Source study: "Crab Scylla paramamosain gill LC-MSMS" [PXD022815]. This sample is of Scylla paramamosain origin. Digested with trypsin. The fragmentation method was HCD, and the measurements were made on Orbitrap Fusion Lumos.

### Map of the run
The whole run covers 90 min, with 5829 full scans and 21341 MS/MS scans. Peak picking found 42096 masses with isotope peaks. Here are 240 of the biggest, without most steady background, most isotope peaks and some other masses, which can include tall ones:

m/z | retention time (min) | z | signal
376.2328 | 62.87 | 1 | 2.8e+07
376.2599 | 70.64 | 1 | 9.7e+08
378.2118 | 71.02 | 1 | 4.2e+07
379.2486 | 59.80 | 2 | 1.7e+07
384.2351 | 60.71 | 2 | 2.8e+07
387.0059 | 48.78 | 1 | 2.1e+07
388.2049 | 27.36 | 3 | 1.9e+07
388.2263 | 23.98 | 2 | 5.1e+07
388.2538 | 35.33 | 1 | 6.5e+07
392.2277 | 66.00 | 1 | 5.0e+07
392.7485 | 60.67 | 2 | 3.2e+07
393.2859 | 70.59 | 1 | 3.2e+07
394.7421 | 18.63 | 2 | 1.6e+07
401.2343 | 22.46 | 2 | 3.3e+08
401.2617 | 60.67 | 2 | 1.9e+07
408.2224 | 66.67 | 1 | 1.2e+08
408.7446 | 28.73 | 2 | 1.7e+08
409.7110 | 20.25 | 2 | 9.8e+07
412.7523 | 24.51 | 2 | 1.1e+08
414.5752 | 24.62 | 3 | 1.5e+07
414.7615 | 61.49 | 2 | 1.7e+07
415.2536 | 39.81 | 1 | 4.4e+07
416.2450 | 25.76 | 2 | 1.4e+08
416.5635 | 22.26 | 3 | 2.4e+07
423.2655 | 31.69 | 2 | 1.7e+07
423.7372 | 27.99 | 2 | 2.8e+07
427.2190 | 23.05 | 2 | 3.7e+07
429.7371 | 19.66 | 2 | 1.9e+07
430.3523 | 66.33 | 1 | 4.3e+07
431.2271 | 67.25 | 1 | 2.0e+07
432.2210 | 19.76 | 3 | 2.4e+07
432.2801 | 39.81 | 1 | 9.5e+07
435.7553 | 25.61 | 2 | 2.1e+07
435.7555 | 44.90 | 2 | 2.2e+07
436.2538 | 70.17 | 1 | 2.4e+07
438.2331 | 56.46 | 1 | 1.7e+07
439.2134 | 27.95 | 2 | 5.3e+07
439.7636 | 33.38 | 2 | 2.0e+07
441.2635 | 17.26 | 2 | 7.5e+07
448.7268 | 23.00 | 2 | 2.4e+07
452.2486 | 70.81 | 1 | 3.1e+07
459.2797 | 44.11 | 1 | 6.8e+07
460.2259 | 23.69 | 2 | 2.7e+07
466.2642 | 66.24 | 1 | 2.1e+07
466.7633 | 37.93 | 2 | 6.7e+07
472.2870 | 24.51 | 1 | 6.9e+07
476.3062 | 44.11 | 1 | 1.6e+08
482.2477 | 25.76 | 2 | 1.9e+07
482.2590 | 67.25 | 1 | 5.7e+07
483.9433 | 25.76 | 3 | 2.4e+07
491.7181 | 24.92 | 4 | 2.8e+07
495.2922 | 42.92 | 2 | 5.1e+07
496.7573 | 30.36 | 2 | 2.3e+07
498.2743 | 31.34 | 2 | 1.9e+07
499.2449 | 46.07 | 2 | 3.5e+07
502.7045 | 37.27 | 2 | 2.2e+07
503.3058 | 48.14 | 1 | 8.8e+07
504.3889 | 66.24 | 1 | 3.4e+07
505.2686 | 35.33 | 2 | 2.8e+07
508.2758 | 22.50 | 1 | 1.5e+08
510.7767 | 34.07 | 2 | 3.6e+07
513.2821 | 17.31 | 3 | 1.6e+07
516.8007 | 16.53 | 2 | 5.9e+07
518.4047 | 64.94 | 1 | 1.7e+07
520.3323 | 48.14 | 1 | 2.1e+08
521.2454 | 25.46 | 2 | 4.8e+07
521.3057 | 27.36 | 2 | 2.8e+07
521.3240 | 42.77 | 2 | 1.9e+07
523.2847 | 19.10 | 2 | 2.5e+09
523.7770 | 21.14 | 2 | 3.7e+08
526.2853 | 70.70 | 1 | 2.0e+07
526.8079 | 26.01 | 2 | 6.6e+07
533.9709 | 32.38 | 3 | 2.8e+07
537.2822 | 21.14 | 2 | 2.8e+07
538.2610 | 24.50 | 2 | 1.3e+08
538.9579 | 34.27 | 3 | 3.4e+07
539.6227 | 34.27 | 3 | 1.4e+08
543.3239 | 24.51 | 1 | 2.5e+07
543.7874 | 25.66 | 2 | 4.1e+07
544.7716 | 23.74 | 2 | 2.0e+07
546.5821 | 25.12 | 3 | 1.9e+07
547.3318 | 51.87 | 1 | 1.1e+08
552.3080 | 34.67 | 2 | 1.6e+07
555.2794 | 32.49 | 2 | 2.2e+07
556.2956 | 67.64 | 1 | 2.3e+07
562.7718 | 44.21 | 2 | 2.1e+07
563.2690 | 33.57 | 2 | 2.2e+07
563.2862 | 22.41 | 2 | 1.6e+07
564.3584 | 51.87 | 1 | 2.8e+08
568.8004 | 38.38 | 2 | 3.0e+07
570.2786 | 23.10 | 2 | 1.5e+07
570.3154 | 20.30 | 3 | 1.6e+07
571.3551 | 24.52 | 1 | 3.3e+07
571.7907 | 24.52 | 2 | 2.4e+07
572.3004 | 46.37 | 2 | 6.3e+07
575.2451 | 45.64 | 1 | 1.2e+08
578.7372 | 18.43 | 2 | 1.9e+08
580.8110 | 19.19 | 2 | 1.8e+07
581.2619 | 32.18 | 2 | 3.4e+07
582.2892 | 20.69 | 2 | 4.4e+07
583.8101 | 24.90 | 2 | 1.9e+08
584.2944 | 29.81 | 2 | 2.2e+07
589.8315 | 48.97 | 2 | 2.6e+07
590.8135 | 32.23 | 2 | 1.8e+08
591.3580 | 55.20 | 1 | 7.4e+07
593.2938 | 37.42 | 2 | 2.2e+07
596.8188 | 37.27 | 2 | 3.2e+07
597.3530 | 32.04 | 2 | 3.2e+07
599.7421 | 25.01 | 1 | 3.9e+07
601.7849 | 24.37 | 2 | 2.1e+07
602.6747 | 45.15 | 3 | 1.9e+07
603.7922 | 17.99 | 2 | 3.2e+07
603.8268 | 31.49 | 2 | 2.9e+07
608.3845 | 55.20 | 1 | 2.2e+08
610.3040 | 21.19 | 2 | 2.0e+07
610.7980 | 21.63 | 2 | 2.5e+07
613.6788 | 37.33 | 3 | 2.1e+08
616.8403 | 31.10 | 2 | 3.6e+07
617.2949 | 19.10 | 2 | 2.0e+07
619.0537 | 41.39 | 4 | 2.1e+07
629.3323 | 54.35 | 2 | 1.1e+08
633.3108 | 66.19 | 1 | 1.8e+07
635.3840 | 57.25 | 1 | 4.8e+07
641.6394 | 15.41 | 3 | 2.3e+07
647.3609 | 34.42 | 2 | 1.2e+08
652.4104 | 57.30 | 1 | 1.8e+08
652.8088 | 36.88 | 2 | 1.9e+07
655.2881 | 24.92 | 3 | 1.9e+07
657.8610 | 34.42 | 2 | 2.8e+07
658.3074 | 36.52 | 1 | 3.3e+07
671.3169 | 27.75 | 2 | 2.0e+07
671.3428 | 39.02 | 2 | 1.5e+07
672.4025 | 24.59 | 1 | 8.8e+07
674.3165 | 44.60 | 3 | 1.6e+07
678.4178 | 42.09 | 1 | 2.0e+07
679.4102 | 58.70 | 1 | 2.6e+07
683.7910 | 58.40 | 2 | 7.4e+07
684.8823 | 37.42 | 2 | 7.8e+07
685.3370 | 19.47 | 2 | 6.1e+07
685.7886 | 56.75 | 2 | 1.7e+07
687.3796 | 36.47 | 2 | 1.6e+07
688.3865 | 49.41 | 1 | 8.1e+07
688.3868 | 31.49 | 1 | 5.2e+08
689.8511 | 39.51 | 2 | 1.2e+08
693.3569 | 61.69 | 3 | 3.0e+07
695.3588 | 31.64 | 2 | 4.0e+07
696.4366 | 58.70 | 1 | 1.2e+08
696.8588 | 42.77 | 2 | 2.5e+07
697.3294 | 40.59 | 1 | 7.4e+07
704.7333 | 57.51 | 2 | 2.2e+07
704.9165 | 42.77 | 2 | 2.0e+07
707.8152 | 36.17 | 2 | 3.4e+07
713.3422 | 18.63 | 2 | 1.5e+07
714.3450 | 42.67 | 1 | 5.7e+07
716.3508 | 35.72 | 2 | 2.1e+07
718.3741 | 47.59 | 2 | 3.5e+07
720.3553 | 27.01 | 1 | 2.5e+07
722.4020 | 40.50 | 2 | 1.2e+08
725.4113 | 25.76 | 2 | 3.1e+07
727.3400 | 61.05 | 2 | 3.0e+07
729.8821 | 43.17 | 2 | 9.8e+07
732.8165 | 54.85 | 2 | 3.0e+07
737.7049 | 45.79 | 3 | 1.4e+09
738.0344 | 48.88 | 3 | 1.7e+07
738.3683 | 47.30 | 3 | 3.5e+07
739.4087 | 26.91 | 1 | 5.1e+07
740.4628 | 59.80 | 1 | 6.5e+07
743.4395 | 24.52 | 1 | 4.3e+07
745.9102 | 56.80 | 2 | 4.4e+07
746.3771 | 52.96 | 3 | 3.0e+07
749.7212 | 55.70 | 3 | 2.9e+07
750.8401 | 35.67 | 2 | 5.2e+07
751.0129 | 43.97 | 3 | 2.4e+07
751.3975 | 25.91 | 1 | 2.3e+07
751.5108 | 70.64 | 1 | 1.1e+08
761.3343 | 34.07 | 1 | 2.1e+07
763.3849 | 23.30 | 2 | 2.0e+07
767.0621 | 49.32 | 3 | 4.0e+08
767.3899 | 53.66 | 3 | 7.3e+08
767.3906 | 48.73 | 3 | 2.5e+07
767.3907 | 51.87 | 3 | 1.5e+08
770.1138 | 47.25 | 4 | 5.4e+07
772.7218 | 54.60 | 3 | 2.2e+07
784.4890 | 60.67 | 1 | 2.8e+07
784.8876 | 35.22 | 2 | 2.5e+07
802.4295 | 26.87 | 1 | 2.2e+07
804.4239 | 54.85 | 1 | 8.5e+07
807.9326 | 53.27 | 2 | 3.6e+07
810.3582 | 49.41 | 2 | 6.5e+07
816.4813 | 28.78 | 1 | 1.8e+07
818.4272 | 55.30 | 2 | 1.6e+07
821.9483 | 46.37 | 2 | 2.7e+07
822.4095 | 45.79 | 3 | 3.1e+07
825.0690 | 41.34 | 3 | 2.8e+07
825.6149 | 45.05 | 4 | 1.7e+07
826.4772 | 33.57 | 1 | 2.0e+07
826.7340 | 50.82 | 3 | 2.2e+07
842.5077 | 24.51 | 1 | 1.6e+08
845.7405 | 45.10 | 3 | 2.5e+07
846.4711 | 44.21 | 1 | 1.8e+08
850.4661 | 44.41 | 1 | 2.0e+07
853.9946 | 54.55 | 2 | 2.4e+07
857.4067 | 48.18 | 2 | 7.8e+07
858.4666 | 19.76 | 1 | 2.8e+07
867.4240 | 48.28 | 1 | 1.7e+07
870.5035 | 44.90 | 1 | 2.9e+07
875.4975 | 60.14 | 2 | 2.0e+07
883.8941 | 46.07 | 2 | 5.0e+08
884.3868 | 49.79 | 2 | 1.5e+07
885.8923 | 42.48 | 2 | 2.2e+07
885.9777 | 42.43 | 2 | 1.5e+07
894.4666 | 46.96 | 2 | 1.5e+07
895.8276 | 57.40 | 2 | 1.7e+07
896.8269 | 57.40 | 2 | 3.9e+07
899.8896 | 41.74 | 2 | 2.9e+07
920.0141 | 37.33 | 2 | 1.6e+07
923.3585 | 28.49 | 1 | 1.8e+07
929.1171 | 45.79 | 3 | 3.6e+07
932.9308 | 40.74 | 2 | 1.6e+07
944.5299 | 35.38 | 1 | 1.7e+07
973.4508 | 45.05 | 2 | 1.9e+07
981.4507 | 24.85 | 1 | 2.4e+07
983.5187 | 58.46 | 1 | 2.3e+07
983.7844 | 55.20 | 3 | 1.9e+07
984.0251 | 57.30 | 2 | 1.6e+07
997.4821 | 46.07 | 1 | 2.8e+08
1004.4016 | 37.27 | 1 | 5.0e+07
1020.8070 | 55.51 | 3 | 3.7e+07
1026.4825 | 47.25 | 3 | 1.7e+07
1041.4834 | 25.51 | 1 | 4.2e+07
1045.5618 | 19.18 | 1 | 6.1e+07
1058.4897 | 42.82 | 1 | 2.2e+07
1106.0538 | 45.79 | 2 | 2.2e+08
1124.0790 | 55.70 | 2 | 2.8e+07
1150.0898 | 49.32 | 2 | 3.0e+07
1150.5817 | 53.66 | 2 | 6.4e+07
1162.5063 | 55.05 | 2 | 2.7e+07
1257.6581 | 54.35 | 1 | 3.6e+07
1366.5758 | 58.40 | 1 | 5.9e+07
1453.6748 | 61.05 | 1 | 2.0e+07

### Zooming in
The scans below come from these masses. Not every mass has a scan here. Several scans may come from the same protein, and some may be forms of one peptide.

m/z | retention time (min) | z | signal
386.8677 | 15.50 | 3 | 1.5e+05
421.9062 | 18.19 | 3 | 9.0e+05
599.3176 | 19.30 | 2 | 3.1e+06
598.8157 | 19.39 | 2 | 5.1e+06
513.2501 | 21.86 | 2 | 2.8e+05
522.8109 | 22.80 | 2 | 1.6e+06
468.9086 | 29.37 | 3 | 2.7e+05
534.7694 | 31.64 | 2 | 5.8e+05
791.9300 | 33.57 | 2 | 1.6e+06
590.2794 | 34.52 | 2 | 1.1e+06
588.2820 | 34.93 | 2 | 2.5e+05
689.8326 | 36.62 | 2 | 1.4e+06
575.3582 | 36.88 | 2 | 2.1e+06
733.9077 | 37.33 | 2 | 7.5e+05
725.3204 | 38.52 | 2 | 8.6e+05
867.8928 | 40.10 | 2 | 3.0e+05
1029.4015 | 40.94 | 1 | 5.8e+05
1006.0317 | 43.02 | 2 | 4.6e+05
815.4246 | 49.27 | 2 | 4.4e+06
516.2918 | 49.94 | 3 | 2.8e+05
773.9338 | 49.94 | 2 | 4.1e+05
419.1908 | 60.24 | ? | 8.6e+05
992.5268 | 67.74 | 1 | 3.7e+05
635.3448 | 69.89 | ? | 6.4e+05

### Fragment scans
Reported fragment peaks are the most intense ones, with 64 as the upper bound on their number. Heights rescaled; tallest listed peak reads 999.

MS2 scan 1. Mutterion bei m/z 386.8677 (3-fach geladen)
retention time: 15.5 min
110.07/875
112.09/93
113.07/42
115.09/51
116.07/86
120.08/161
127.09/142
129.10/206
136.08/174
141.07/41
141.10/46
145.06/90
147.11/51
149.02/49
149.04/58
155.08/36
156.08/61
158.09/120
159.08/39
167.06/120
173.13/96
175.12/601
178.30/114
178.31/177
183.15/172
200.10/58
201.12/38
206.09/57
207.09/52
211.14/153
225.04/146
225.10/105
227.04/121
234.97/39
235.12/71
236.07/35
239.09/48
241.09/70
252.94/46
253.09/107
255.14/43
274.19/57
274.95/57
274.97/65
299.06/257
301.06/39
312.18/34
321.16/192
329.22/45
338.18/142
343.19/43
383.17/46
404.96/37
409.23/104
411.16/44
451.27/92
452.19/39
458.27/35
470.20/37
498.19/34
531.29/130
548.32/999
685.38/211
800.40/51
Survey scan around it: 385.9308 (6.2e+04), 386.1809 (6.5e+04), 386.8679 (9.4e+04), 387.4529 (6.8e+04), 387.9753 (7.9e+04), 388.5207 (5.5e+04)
Explained peaks:
548.32,y4
110.07,immonium H
175.12,y1
685.38,y5
321.16,y2-17
136.08,immonium Y
183.15,int PI-28
211.14,int PI
338.18,y2
531.29,y4-17
158.09,y1-17
253.09,int DH
225.10,int DH-28
173.13,a2
112.09,immonium R-17
451.27,y3
145.06,int SG
235.12,int HP
800.40,y6
411.16,int GTDH
343.19,y5^2
141.07,int GT-18
159.08,int GT
201.12,b2
Best hit: LSGTDHPIYR
Assignment confidence: almost certain, 99%
Lower-ranked matches: n/a
Protein: Uncharacterized protein (O3P69_001611, A0AAW0V0Y6)

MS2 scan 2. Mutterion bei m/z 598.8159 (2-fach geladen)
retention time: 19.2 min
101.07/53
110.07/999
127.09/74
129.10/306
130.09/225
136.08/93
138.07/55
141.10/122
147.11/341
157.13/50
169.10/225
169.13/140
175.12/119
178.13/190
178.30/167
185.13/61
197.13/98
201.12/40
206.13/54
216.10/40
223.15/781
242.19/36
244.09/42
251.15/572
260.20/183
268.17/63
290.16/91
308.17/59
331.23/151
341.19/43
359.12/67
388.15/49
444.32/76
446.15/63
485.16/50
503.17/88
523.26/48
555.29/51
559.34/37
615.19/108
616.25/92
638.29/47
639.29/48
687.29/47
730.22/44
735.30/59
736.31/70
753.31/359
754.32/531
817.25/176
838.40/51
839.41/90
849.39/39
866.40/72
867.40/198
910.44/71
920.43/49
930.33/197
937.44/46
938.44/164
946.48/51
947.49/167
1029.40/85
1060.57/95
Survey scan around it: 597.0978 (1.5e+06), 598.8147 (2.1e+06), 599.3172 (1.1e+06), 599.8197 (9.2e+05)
Explained peaks:
110.07,immonium H
223.15,a2
251.15,b2
753.31,b7
147.11,y1
129.10,y1-18
130.09,y1-17
260.20,y2
331.23,y3
290.16,b3-18
444.32,y4
866.40,b8
359.12,int QDD
446.15,int SQDD
185.13,int IA
308.17,b3
735.30,b7-18
101.07,immonium Q
838.40,a8
946.48,y9
157.13,int IA-28
388.15,int GSQD
523.26,b5
638.29,b6
937.44,b9
244.09,int QD
216.10,int SQ
559.34,y5
242.19,y2-18
Best hit: HLGSQDDIALK
Assignment confidence: almost certain, 99%
Lower-ranked matches: n/a
Protein: V-type proton ATPase subunit G (O3P69_006955, A0AAW0V4V7)

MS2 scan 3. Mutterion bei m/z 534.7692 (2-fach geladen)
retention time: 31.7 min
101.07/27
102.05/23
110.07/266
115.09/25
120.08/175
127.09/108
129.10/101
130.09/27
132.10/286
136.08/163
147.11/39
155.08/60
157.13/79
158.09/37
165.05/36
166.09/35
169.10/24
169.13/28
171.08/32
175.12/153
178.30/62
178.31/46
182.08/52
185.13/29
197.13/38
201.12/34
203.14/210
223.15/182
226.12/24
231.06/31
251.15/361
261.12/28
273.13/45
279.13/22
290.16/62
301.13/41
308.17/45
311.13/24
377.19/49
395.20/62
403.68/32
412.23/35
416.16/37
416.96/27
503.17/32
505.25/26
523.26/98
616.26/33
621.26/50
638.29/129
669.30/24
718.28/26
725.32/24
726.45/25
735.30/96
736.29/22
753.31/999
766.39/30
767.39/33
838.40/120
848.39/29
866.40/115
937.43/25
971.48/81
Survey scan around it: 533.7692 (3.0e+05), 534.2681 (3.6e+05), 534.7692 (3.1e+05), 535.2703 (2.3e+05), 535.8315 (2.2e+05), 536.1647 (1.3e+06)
Compared with scan 2, the neutral mass is about 128.09 Da lighter. Shared peaks include scan 2's b2, b3, b5, b6, b7, b8 and b9. Shifted by that mass: scan 2's y2 to 132.10 (y1 here), y3 to 203.14 (y2 here).
Explained peaks:
753.31,b7
251.15,b2
132.10,y1
110.07,immonium H
203.14,y2
223.15,a2
638.29,b6
838.40,a8
866.40,b8
523.26,b5
735.30,b7-18
290.16,b3-18
395.20,b4
621.26,b6-17
377.19,b4-18
308.17,b3
231.06,int DD
848.39,b8-18
185.13,y2-18
101.07,immonium Q
505.25,b5-18
937.43,b9
725.32,a7
311.13,b6-17^2
736.29,b7-17
Best hit: HLGSQDDIAL
Assignment confidence: almost certain, 99%
Lower-ranked matches: n/a
Protein: V-type proton ATPase subunit G (O3P69_006955, A0AAW0V4V7)

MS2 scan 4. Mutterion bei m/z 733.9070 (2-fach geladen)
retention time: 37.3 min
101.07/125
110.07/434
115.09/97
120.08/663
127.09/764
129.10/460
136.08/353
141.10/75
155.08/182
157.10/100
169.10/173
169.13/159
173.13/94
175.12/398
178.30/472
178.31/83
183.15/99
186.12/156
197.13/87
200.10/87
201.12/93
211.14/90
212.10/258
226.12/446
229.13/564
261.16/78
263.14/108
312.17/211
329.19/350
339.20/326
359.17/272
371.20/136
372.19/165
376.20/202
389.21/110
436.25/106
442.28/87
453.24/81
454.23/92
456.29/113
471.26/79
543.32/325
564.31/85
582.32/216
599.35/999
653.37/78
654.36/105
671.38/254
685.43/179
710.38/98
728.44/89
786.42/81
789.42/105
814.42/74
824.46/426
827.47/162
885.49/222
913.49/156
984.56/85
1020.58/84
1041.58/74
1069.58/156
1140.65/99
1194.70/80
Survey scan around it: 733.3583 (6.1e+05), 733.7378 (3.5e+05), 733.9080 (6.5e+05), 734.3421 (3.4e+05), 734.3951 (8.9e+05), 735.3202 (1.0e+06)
Explained peaks:
599.35,y5
120.08,immonium F
229.13,b2
129.10,y1-18
824.46,y7
339.20,int QPL
359.17,b3-17
212.10,b2-17
582.32,y5-17
376.20,b3
372.19,y3-17
371.20,y3-18
101.07,immonium Q
389.21,y3
436.25,int PQPL
710.38,y6-17
564.31,int PQPLQ
1020.58,y9
453.24,int PLQN
261.16,y2
Best hit: GK[+43.0058]FAPVPQPLQNK
Assignment confidence: highly likely, 90%
Lower-ranked matches: n/a
Protein: Uncharacterized protein (O3P69_001611, A0AAW0V0Y6)

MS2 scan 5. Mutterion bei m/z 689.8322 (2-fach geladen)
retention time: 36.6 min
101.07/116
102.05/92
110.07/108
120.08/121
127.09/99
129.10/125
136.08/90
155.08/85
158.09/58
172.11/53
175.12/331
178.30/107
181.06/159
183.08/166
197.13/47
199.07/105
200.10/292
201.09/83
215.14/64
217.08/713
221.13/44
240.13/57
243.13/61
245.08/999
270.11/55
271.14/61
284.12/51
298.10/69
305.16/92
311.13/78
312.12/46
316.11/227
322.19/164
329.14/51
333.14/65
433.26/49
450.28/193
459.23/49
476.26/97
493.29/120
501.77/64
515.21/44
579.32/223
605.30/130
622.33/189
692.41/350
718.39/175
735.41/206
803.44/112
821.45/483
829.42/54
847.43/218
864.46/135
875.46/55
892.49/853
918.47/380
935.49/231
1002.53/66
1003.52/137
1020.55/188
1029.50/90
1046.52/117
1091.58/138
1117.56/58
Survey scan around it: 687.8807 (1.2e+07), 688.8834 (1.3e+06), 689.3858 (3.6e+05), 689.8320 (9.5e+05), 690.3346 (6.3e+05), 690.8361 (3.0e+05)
Explained peaks:
245.08,b2
217.08,a2
918.47,y7-17
175.12,y1
200.10,int AQ
935.49,y7
316.11,b3
847.43,y6-17
735.41,y5
622.33,y4
718.39,y5-17
183.08,int EA-18
322.19,y2
864.46,y6
605.30,y4-17
120.08,immonium F
493.29,y3
1046.52,y8-17
101.07,immonium Q
476.26,y3-17
102.05,immonium E
305.16,y2-17
201.09,int EA
311.13,int EAQ-18
298.10,b3-18
215.14,int EI-28
243.13,int EI
271.14,int AQA
1117.56,y9-17
158.09,y1-17
172.11,int AQ-28
329.14,int EAQ
515.21,b5
Best hit: DEAQAEIEK[+43.0058]FR
Assignment confidence: more likely than not, 80%
Lower-ranked matches: n/a
Protein: V-type proton ATPase subunit G (O3P69_006955, A0AAW0V4V7), if the peptide is right

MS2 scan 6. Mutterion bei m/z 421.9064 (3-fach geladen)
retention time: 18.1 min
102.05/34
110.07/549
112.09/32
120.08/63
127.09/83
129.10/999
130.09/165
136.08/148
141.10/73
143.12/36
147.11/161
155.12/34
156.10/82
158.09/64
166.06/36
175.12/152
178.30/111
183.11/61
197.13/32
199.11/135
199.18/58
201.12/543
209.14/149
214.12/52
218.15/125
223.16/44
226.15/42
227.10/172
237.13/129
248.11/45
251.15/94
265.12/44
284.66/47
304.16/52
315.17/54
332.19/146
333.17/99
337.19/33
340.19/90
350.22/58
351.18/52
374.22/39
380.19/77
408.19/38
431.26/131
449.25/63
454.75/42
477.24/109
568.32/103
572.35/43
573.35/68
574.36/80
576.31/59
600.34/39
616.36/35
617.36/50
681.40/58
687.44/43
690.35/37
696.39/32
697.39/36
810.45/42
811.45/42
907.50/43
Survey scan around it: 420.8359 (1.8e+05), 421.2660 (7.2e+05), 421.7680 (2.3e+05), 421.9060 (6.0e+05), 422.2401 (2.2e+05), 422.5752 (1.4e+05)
Explained peaks:
129.10,y1-18
110.07,immonium H
201.12,a2
130.09,y1-17
147.11,y1
332.19,y3
431.26,y4
218.15,y2
477.24,int PELH
568.32,y5
340.19,b3-17
380.19,int ELH
576.31,int PELHV
350.22,int LHV
681.40,y6
315.17,y3-17
351.18,int HVN
284.66,y5^2
907.50,y8
811.45,y7 iso1
810.45,y7
690.35,int PELHVN
102.05,immonium E
696.39,b6
Best hit: DIKPELHVNAK
Assignment confidence: almost certain, 99%
Lower-ranked matches: n/a
Protein: V-type proton ATPase subunit G (O3P69_006955, A0AAW0V4V7)

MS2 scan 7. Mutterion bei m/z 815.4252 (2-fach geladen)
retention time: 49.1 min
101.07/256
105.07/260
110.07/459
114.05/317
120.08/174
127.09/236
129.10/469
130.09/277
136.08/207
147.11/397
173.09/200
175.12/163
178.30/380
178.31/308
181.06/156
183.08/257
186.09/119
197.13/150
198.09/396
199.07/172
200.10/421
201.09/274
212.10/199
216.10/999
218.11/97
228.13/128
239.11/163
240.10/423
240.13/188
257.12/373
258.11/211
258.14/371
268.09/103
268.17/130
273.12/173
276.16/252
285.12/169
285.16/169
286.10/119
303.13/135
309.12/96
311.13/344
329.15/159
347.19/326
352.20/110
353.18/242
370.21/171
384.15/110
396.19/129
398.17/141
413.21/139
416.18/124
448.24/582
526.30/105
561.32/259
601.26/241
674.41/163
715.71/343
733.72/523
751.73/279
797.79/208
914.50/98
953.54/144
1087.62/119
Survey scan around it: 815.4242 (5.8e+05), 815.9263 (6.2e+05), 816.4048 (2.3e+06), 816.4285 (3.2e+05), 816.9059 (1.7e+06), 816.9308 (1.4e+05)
Explained peaks:
448.24,y4
129.10,y1-18
147.11,y1
258.14,y2-18
311.13,b3-18
347.19,y3
114.05,b1
130.09,y1-17
201.09,b2
561.32,y5
183.08,b2-18
101.07,immonium Q
276.16,y2
601.26,b6
173.09,a2
273.12,int SQG
370.21,int QQL
285.16,int QGV
285.12,int SQS-18
674.41,y6
329.15,b3
398.17,b4-18
413.21,int QGVQ
303.13,int SQS
416.18,b4
Best hit: [+42.0106]-ASQSQGVQQLLTAEK
Assignment confidence: almost certain, 99%
Lower-ranked matches: n/a
Protein: V-type proton ATPase subunit G (O3P69_006955, A0AAW0V4V7)

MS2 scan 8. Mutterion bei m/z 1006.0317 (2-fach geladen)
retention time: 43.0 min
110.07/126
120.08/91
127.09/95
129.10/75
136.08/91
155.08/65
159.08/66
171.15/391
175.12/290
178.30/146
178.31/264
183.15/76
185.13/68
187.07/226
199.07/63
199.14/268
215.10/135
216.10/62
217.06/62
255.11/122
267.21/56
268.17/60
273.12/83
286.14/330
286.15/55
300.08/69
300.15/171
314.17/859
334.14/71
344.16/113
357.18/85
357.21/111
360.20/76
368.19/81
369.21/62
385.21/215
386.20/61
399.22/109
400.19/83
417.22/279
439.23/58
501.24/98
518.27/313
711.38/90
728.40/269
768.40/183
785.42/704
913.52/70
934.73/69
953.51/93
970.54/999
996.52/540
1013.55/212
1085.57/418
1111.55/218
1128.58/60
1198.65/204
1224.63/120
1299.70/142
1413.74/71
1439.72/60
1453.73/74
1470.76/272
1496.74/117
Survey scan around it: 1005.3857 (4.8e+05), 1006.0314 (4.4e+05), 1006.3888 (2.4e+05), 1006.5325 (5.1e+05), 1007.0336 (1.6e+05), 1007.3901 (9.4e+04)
Explained peaks: nothing assigned
Best hit: unidentified

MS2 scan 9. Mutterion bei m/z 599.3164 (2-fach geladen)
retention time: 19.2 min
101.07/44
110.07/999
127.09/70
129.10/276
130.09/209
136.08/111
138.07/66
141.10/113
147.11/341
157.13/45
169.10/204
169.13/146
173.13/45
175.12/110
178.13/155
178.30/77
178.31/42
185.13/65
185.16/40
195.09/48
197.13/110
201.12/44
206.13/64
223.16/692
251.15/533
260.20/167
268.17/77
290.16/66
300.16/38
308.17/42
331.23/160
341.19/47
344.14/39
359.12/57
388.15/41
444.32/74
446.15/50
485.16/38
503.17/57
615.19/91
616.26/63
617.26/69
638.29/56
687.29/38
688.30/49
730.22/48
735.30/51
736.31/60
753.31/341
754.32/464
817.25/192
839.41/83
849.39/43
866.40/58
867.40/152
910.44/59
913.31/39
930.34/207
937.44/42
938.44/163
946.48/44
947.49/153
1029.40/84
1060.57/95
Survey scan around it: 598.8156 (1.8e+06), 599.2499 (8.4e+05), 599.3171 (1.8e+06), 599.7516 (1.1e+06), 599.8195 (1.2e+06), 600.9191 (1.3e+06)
Explained peaks:
110.07,immonium H
223.16,a2
251.15,b2
754.32,b7 iso1
147.11,y1
753.31,b7
129.10,y1-18
130.09,y1-17
260.20,y2
938.44,b9 iso1
331.23,y3
947.49,y9 iso1
867.40,b8 iso1
444.32,y4
290.16,b3-18
185.13,int IA
736.31,b7-18 iso1
866.40,b8
359.12,int QDD
638.29,b6
735.30,b7-18
446.15,int SQDD
157.13,int IA-28
946.48,y9
101.07,immonium Q
937.44,b9
308.17,b3
388.15,int GSQD
344.14,int DDI
300.16,int DIA
Best hit: HLGSQDDIALK with an M+1 precursor
Assignment confidence: almost certain, 99%
Lower-ranked matches: n/a
Protein: V-type proton ATPase subunit G (O3P69_006955, A0AAW0V4V7)

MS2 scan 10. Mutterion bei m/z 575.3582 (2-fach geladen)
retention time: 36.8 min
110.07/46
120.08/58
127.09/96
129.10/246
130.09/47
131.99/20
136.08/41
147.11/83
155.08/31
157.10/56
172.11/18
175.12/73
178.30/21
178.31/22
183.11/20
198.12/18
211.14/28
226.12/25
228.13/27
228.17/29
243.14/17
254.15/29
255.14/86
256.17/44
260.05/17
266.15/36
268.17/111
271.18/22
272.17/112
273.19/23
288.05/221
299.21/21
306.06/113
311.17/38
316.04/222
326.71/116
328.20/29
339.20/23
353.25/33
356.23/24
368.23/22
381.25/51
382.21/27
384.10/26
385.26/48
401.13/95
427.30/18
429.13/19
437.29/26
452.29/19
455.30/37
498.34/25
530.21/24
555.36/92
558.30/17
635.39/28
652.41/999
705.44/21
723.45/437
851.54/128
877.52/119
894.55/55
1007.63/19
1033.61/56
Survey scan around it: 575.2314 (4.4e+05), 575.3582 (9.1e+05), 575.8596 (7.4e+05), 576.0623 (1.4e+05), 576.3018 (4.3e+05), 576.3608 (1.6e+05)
Explained peaks:
652.41,y6
723.45,y7
129.10,a2
877.52,y8-17
326.71,y6^2
272.17,y2
268.17,int PGI
127.09,int PG-28
555.36,y5
255.14,y2-17
175.12,y1
1033.61,y10-17
157.10,b2
894.55,y8
381.25,int PGII
385.26,y3
256.17,b3
155.08,int PG
228.17,a3
328.20,int GVK[+43.0058]
635.39,y6-17
211.14,int IP
498.34,y4
226.12,int APG
339.20,int APGI
271.18,int VK[+43.0058]
368.23,y3-17
243.14,int K[+43.0058]A
Best hit: VGVK[+43.0058]APGIIPR
Assignment confidence: highly likely, 90%
Lower-ranked matches: n/a
Protein: ATP synthase subunit alpha (O3P69_017724, A0AAW0SJ94)

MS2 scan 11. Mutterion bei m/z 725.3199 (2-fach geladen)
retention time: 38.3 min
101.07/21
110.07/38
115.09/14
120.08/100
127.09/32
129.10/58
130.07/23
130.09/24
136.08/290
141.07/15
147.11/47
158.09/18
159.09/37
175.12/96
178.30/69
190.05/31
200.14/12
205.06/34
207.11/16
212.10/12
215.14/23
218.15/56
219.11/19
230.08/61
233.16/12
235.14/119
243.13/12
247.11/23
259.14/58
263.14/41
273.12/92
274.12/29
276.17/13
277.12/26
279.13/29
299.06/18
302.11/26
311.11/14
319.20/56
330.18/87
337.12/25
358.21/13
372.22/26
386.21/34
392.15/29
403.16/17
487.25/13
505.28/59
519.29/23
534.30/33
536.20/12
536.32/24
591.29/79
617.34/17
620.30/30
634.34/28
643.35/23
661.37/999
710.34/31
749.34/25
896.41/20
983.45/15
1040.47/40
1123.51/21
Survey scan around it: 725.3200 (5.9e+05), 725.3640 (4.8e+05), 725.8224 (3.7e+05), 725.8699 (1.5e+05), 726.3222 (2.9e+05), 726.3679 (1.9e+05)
Explained peaks:
136.08,immonium Y
235.14,a2
120.08,immonium F
505.28,y4
129.10,y1-18
319.20,y3
218.15,y2
147.11,y1
263.14,b2
1040.47,y9
159.09,immonium W
620.30,y5
392.15,int FED
749.34,y6
130.09,y1-17
1123.51,y10-64
896.41,y7
403.16,int DWT
983.45,y8
200.14,y2-18
Best hit: VYM[+15.9949]GSFEDWTAK
Assignment confidence: almost certain, 99%
Lower-ranked matches: n/a
Protein: Rhodanese domain-containing protein (O3P69_015343, A0AAW0T556)

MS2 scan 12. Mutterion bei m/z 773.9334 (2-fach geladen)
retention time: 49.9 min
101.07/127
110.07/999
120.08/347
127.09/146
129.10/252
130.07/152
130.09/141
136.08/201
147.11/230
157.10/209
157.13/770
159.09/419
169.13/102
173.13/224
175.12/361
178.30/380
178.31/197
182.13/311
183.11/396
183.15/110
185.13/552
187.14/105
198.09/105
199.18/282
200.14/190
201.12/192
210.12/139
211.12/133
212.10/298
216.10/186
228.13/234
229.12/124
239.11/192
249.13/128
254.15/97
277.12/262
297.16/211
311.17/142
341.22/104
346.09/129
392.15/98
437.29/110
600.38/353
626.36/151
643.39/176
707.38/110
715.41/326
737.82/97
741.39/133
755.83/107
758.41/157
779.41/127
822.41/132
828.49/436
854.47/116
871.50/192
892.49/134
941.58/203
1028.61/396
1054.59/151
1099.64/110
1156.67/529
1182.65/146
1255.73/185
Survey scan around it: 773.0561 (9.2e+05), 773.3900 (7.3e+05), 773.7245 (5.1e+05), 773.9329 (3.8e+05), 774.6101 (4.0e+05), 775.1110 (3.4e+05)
Explained peaks:
157.13,a2
185.13,b2
175.12,y1
871.50,y7-64
643.39,y5-64
758.41,y6-64
822.41,y6
707.38,y5
341.22,b4
Best hit: AIVGASLIDIM[+15.9949]TK[+43.0058]R
Assignment confidence: about even, 40%
Lower-ranked matches: n/a
Protein: Large ribosomal subunit protein eL24 (O3P69_017422, A0AAW0TWB4), if the peptide is right

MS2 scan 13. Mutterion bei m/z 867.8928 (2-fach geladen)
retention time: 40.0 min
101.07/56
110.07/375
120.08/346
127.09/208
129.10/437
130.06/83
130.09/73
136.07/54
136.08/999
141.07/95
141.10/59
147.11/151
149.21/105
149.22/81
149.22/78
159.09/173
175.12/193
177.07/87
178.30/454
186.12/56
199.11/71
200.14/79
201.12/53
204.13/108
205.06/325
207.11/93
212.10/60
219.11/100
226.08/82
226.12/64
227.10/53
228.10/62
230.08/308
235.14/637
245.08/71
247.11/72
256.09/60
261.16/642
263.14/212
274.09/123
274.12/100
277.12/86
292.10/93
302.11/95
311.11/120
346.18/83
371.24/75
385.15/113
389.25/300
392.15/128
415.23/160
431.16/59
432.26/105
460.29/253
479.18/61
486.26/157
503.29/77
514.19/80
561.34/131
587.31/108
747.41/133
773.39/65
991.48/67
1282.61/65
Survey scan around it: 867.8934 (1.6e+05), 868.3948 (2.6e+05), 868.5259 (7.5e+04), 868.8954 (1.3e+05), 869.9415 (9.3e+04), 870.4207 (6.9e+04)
Explained peaks: nothing assigned
Best hit: unknown

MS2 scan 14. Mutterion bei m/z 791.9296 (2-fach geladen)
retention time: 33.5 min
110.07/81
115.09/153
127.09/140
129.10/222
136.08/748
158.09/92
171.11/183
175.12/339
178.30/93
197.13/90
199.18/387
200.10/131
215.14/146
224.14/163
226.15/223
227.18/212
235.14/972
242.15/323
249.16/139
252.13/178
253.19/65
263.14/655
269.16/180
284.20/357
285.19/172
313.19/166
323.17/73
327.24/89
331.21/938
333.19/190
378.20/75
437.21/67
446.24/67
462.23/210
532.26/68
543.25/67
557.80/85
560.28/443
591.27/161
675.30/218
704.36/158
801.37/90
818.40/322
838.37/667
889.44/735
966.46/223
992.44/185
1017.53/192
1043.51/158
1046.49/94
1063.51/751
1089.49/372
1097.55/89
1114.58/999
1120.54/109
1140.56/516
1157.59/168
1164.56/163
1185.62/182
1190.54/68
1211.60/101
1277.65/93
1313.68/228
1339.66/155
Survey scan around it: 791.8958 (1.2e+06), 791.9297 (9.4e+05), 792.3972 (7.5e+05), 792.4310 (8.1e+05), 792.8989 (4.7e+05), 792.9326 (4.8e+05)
Explained peaks: nothing assigned
Best hit: no peptide assigned

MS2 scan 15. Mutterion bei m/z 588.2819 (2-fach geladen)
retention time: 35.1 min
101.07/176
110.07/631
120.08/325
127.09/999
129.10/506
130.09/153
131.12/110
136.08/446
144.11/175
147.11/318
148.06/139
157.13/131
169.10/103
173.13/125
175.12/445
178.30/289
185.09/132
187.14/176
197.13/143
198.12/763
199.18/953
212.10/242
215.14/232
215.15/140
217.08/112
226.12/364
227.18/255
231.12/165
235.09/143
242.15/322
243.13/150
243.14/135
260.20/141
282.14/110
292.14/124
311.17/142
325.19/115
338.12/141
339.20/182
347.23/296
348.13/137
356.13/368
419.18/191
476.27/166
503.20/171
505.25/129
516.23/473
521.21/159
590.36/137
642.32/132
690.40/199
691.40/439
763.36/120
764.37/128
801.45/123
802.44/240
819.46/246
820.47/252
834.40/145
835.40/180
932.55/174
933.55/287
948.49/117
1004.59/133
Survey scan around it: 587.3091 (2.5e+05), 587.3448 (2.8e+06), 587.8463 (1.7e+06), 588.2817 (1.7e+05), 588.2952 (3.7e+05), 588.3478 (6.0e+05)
Explained peaks:
516.23,y5
136.08,immonium Y
242.15,b2
419.18,y4
101.07,a1
235.09,y2
311.17,b3-18
148.06,y1
642.32,b6-18
217.08,y2-18
Best hit: QLSYPAPPSSE
Assignment confidence: highly likely, 85%
Lower-ranked matches: n/a
Protein: Uncharacterized protein (O3P69_001611, A0AAW0V0Y6)

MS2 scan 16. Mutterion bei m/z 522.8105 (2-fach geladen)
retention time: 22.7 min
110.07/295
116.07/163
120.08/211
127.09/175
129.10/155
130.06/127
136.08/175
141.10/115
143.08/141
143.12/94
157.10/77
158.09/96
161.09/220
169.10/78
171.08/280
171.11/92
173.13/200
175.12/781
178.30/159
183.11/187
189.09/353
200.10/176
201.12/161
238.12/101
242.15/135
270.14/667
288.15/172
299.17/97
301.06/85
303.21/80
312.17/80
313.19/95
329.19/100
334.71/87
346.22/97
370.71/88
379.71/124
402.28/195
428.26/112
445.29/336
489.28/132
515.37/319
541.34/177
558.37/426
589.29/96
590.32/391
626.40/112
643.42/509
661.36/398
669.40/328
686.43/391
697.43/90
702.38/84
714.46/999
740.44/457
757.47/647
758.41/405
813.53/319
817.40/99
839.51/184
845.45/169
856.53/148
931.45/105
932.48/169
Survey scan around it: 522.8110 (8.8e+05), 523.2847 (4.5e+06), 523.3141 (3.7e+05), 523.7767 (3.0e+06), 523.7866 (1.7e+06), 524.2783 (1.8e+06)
Explained peaks:
175.12,y1
270.14,b3-18
757.47,y6
740.44,y6-17
558.37,y4
686.43,y5
189.09,b2
445.29,y3
669.40,y5-17
171.08,b2-18
161.09,a2
173.13,int TV-28
183.11,int TV-18
839.51,y7-17
541.34,y4-17
200.10,int AQ
288.15,b3
201.12,int TV
856.53,y7
242.15,int QI
428.26,y3-17
329.19,y2-17
346.22,y2
299.17,int VAQ
158.09,y1-17
313.19,int AQI
143.12,int VA-28
171.11,int VA
Best hit: STVAQIVK[+43.0058]R
Assignment confidence: highly likely, 90%
Lower-ranked matches: n/a
Protein: ATP synthase subunit alpha (O3P69_017724, A0AAW0SJ94)

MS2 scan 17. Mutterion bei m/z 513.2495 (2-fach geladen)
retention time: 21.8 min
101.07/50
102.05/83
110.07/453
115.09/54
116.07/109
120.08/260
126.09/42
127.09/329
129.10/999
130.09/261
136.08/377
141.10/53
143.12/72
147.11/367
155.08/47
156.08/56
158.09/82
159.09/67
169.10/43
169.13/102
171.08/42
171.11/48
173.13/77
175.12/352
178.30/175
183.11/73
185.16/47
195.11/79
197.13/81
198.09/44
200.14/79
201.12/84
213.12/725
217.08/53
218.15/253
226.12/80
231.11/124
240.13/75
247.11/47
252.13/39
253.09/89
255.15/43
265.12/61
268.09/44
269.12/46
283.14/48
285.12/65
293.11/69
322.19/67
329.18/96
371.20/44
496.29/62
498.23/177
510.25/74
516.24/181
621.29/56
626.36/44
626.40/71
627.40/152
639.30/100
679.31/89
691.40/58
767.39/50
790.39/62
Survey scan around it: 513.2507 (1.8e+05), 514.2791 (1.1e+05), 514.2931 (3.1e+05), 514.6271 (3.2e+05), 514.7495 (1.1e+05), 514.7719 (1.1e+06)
Explained peaks:
129.10,y1-18
136.08,immonium Y
147.11,y1
130.09,y1-17
120.08,immonium F
218.15,y2
516.24,b4
498.23,b4-18
231.11,a2
639.30,y5
329.18,y3-18
679.31,b5
201.12,y2-17
102.05,immonium E
200.14,y2-18
510.25,y4
621.29,y5-18
101.07,immonium Q
767.39,y6
Best hit: [-17.0265]-QFKEYEAK
Assignment confidence: almost certain, 99%
Lower-ranked matches: n/a
Protein: V-type proton ATPase subunit G (O3P69_006955, A0AAW0V4V7)

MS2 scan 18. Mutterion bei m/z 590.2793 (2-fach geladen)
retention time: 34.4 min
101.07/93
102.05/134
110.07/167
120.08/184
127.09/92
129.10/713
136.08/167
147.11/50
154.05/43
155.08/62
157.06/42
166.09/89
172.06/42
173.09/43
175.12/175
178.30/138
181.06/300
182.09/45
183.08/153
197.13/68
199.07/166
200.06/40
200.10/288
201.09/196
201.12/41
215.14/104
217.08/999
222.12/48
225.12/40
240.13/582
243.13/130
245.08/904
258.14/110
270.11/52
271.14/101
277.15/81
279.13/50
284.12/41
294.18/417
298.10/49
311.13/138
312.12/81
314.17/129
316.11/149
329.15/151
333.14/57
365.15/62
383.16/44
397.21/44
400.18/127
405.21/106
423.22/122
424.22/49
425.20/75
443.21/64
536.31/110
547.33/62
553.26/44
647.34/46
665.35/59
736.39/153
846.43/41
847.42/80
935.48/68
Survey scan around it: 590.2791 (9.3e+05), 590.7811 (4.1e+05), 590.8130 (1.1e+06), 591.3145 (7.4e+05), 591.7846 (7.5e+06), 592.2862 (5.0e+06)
Explained peaks:
217.08,a2
245.08,b2
294.18,y2
120.08,immonium F
736.39,y6
329.15,int EAQ
316.11,b3
311.13,int EAQ-18
102.05,immonium E
314.17,int AEI
400.18,int EAQA
423.22,y3
536.31,y4
405.21,y3-18
271.14,int AQA
101.07,immonium Q
166.09,y1
277.15,y2-17
847.42,y7-17
935.48,y8
443.21,int AEIE
665.35,y5
298.10,b3-18
424.22,y7-17^2
647.34,y5-18
846.43,y7-18
Best hit: DEAQAEIEKF
Assignment confidence: almost certain, 99%
Lower-ranked matches: n/a
Protein: V-type proton ATPase subunit G (O3P69_006955, A0AAW0V4V7)

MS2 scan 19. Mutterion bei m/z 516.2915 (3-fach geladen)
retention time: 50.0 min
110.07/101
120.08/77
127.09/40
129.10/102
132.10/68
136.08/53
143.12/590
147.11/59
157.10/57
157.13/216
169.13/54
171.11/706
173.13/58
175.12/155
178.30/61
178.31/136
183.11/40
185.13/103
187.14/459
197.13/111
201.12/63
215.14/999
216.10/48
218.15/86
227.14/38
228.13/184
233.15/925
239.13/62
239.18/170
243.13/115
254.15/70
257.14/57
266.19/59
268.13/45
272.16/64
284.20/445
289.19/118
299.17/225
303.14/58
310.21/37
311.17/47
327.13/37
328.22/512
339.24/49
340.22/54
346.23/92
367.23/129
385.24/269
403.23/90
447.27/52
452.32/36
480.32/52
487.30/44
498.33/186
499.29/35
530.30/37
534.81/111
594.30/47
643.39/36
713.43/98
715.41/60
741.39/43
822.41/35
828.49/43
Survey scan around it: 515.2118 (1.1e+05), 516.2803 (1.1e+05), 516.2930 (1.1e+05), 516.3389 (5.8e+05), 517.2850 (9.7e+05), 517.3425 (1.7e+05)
Explained peaks:
284.20,b3
157.13,a2
175.12,y1
185.13,b2
266.19,b3-18
447.27,y3
594.30,y4
530.30,y4-64
643.39,y5-64
822.41,y6
499.29,b6
Best hit: AIVGASLIDIM[+15.9949]TK[+43.0058]R
Assignment confidence: about even, 40%
Lower-ranked matches: n/a
Protein: Large ribosomal subunit protein eL24 (O3P69_017422, A0AAW0TWB4), if the peptide is right

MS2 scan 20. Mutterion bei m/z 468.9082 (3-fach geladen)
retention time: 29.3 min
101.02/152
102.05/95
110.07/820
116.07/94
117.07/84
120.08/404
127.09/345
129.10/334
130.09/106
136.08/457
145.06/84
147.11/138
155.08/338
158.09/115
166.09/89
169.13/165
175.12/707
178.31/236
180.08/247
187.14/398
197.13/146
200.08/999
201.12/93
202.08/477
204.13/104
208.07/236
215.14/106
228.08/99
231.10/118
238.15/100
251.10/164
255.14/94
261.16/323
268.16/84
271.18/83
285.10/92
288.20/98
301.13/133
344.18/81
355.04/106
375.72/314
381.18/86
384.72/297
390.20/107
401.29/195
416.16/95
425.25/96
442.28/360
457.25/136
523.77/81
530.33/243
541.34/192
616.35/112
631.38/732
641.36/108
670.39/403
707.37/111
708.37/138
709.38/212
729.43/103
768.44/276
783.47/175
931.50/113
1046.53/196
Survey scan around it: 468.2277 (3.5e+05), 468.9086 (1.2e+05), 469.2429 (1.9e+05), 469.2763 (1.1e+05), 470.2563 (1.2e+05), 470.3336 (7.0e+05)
Explained peaks:
110.07,immonium H
631.38,y5
175.12,y1
136.08,immonium Y
375.72,y6-18^2
384.72,y6^2
768.44,y6
530.33,y4
1046.53,y8
401.29,y3
457.25,y7-18^2
158.09,y1-17
931.50,y7
288.20,y2
102.05,immonium E
416.16,int DYH
117.07,a2
145.06,b2
271.18,y2-17
523.77,y8^2
344.18,int TEL
Best hit: GSTIDYHTELIR
Assignment confidence: almost certain, 99%
Lower-ranked matches: n/a
Protein: Iron-sulfur cluster assembly 2 homolog, mitochondrial (O3P69_006285, A0AAW0U3V6)

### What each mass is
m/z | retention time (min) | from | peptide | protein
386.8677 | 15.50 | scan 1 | LSGTDHPIYR | Uncharacterized protein (A0AAW0V0Y6)
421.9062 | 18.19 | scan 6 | DIKPELHVNAK | V-type proton ATPase subunit G (A0AAW0V4V7)
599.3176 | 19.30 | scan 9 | HLGSQDDIALK with an M+1 precursor | V-type proton ATPase subunit G (A0AAW0V4V7)
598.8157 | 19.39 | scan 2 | HLGSQDDIALK | V-type proton ATPase subunit G (A0AAW0V4V7)
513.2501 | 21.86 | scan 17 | [-17.0265]-QFKEYEAK | V-type proton ATPase subunit G (A0AAW0V4V7)
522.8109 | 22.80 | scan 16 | STVAQIVK[+43.0058]R | ATP synthase subunit alpha (A0AAW0SJ94)
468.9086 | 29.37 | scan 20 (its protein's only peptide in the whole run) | GSTIDYHTELIR | Iron-sulfur cluster assembly 2 homolog, mitochondrial (A0AAW0U3V6) (rests on one peptide)
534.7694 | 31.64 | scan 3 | HLGSQDDIAL | V-type proton ATPase subunit G (A0AAW0V4V7)
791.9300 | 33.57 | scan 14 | not assigned | -
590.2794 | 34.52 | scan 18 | DEAQAEIEKF | V-type proton ATPase subunit G (A0AAW0V4V7)
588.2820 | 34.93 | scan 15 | QLSYPAPPSSE | Uncharacterized protein (A0AAW0V0Y6)
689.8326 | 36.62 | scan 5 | DEAQAEIEK[+43.0058]FR (uncertain) | V-type proton ATPase subunit G (A0AAW0V4V7), if the peptide is right
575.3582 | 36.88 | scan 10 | VGVK[+43.0058]APGIIPR | ATP synthase subunit alpha (A0AAW0SJ94)
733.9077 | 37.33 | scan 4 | GK[+43.0058]FAPVPQPLQNK | Uncharacterized protein (A0AAW0V0Y6)
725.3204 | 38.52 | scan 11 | VYM[+15.9949]GSFEDWTAK | Rhodanese domain-containing protein (A0AAW0T556)
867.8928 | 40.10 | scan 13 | not assigned | -
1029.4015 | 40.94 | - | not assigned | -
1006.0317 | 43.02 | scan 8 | not assigned | -
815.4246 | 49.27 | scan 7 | [+42.0106]-ASQSQGVQQLLTAEK | V-type proton ATPase subunit G (A0AAW0V4V7)
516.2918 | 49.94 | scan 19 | AIVGASLIDIM[+15.9949]TK[+43.0058]R (only a guess) | Large ribosomal subunit protein eL24 (A0AAW0TWB4), if the peptide is right
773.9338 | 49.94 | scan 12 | AIVGASLIDIM[+15.9949]TK[+43.0058]R (only a guess) | Large ribosomal subunit protein eL24 (A0AAW0TWB4), if the peptide is right
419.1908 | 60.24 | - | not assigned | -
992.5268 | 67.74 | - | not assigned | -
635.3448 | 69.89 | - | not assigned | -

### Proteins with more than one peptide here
- Scans 1, 4 and 15: 3 peptides of Uncharacterized protein (O3P69_001611, A0AAW0V0Y6). These scans cover residues 206-228 and 272-282 of its 282 residues.
- Scans 2, 3, 6, 7, 9, 17 and 18: 6 peptides of V-type proton ATPase subunit G (O3P69_006955, A0AAW0V4V7). These scans cover residues 2-16, 38-47, 54-72 and 105-115 of its 117 residues. Scan 5 may belong here too.
- Scans 10 and 16: 2 peptides of ATP synthase subunit alpha (O3P69_017724, A0AAW0SJ94). These scans cover residues 169-179 and 251-259 of its 550 residues.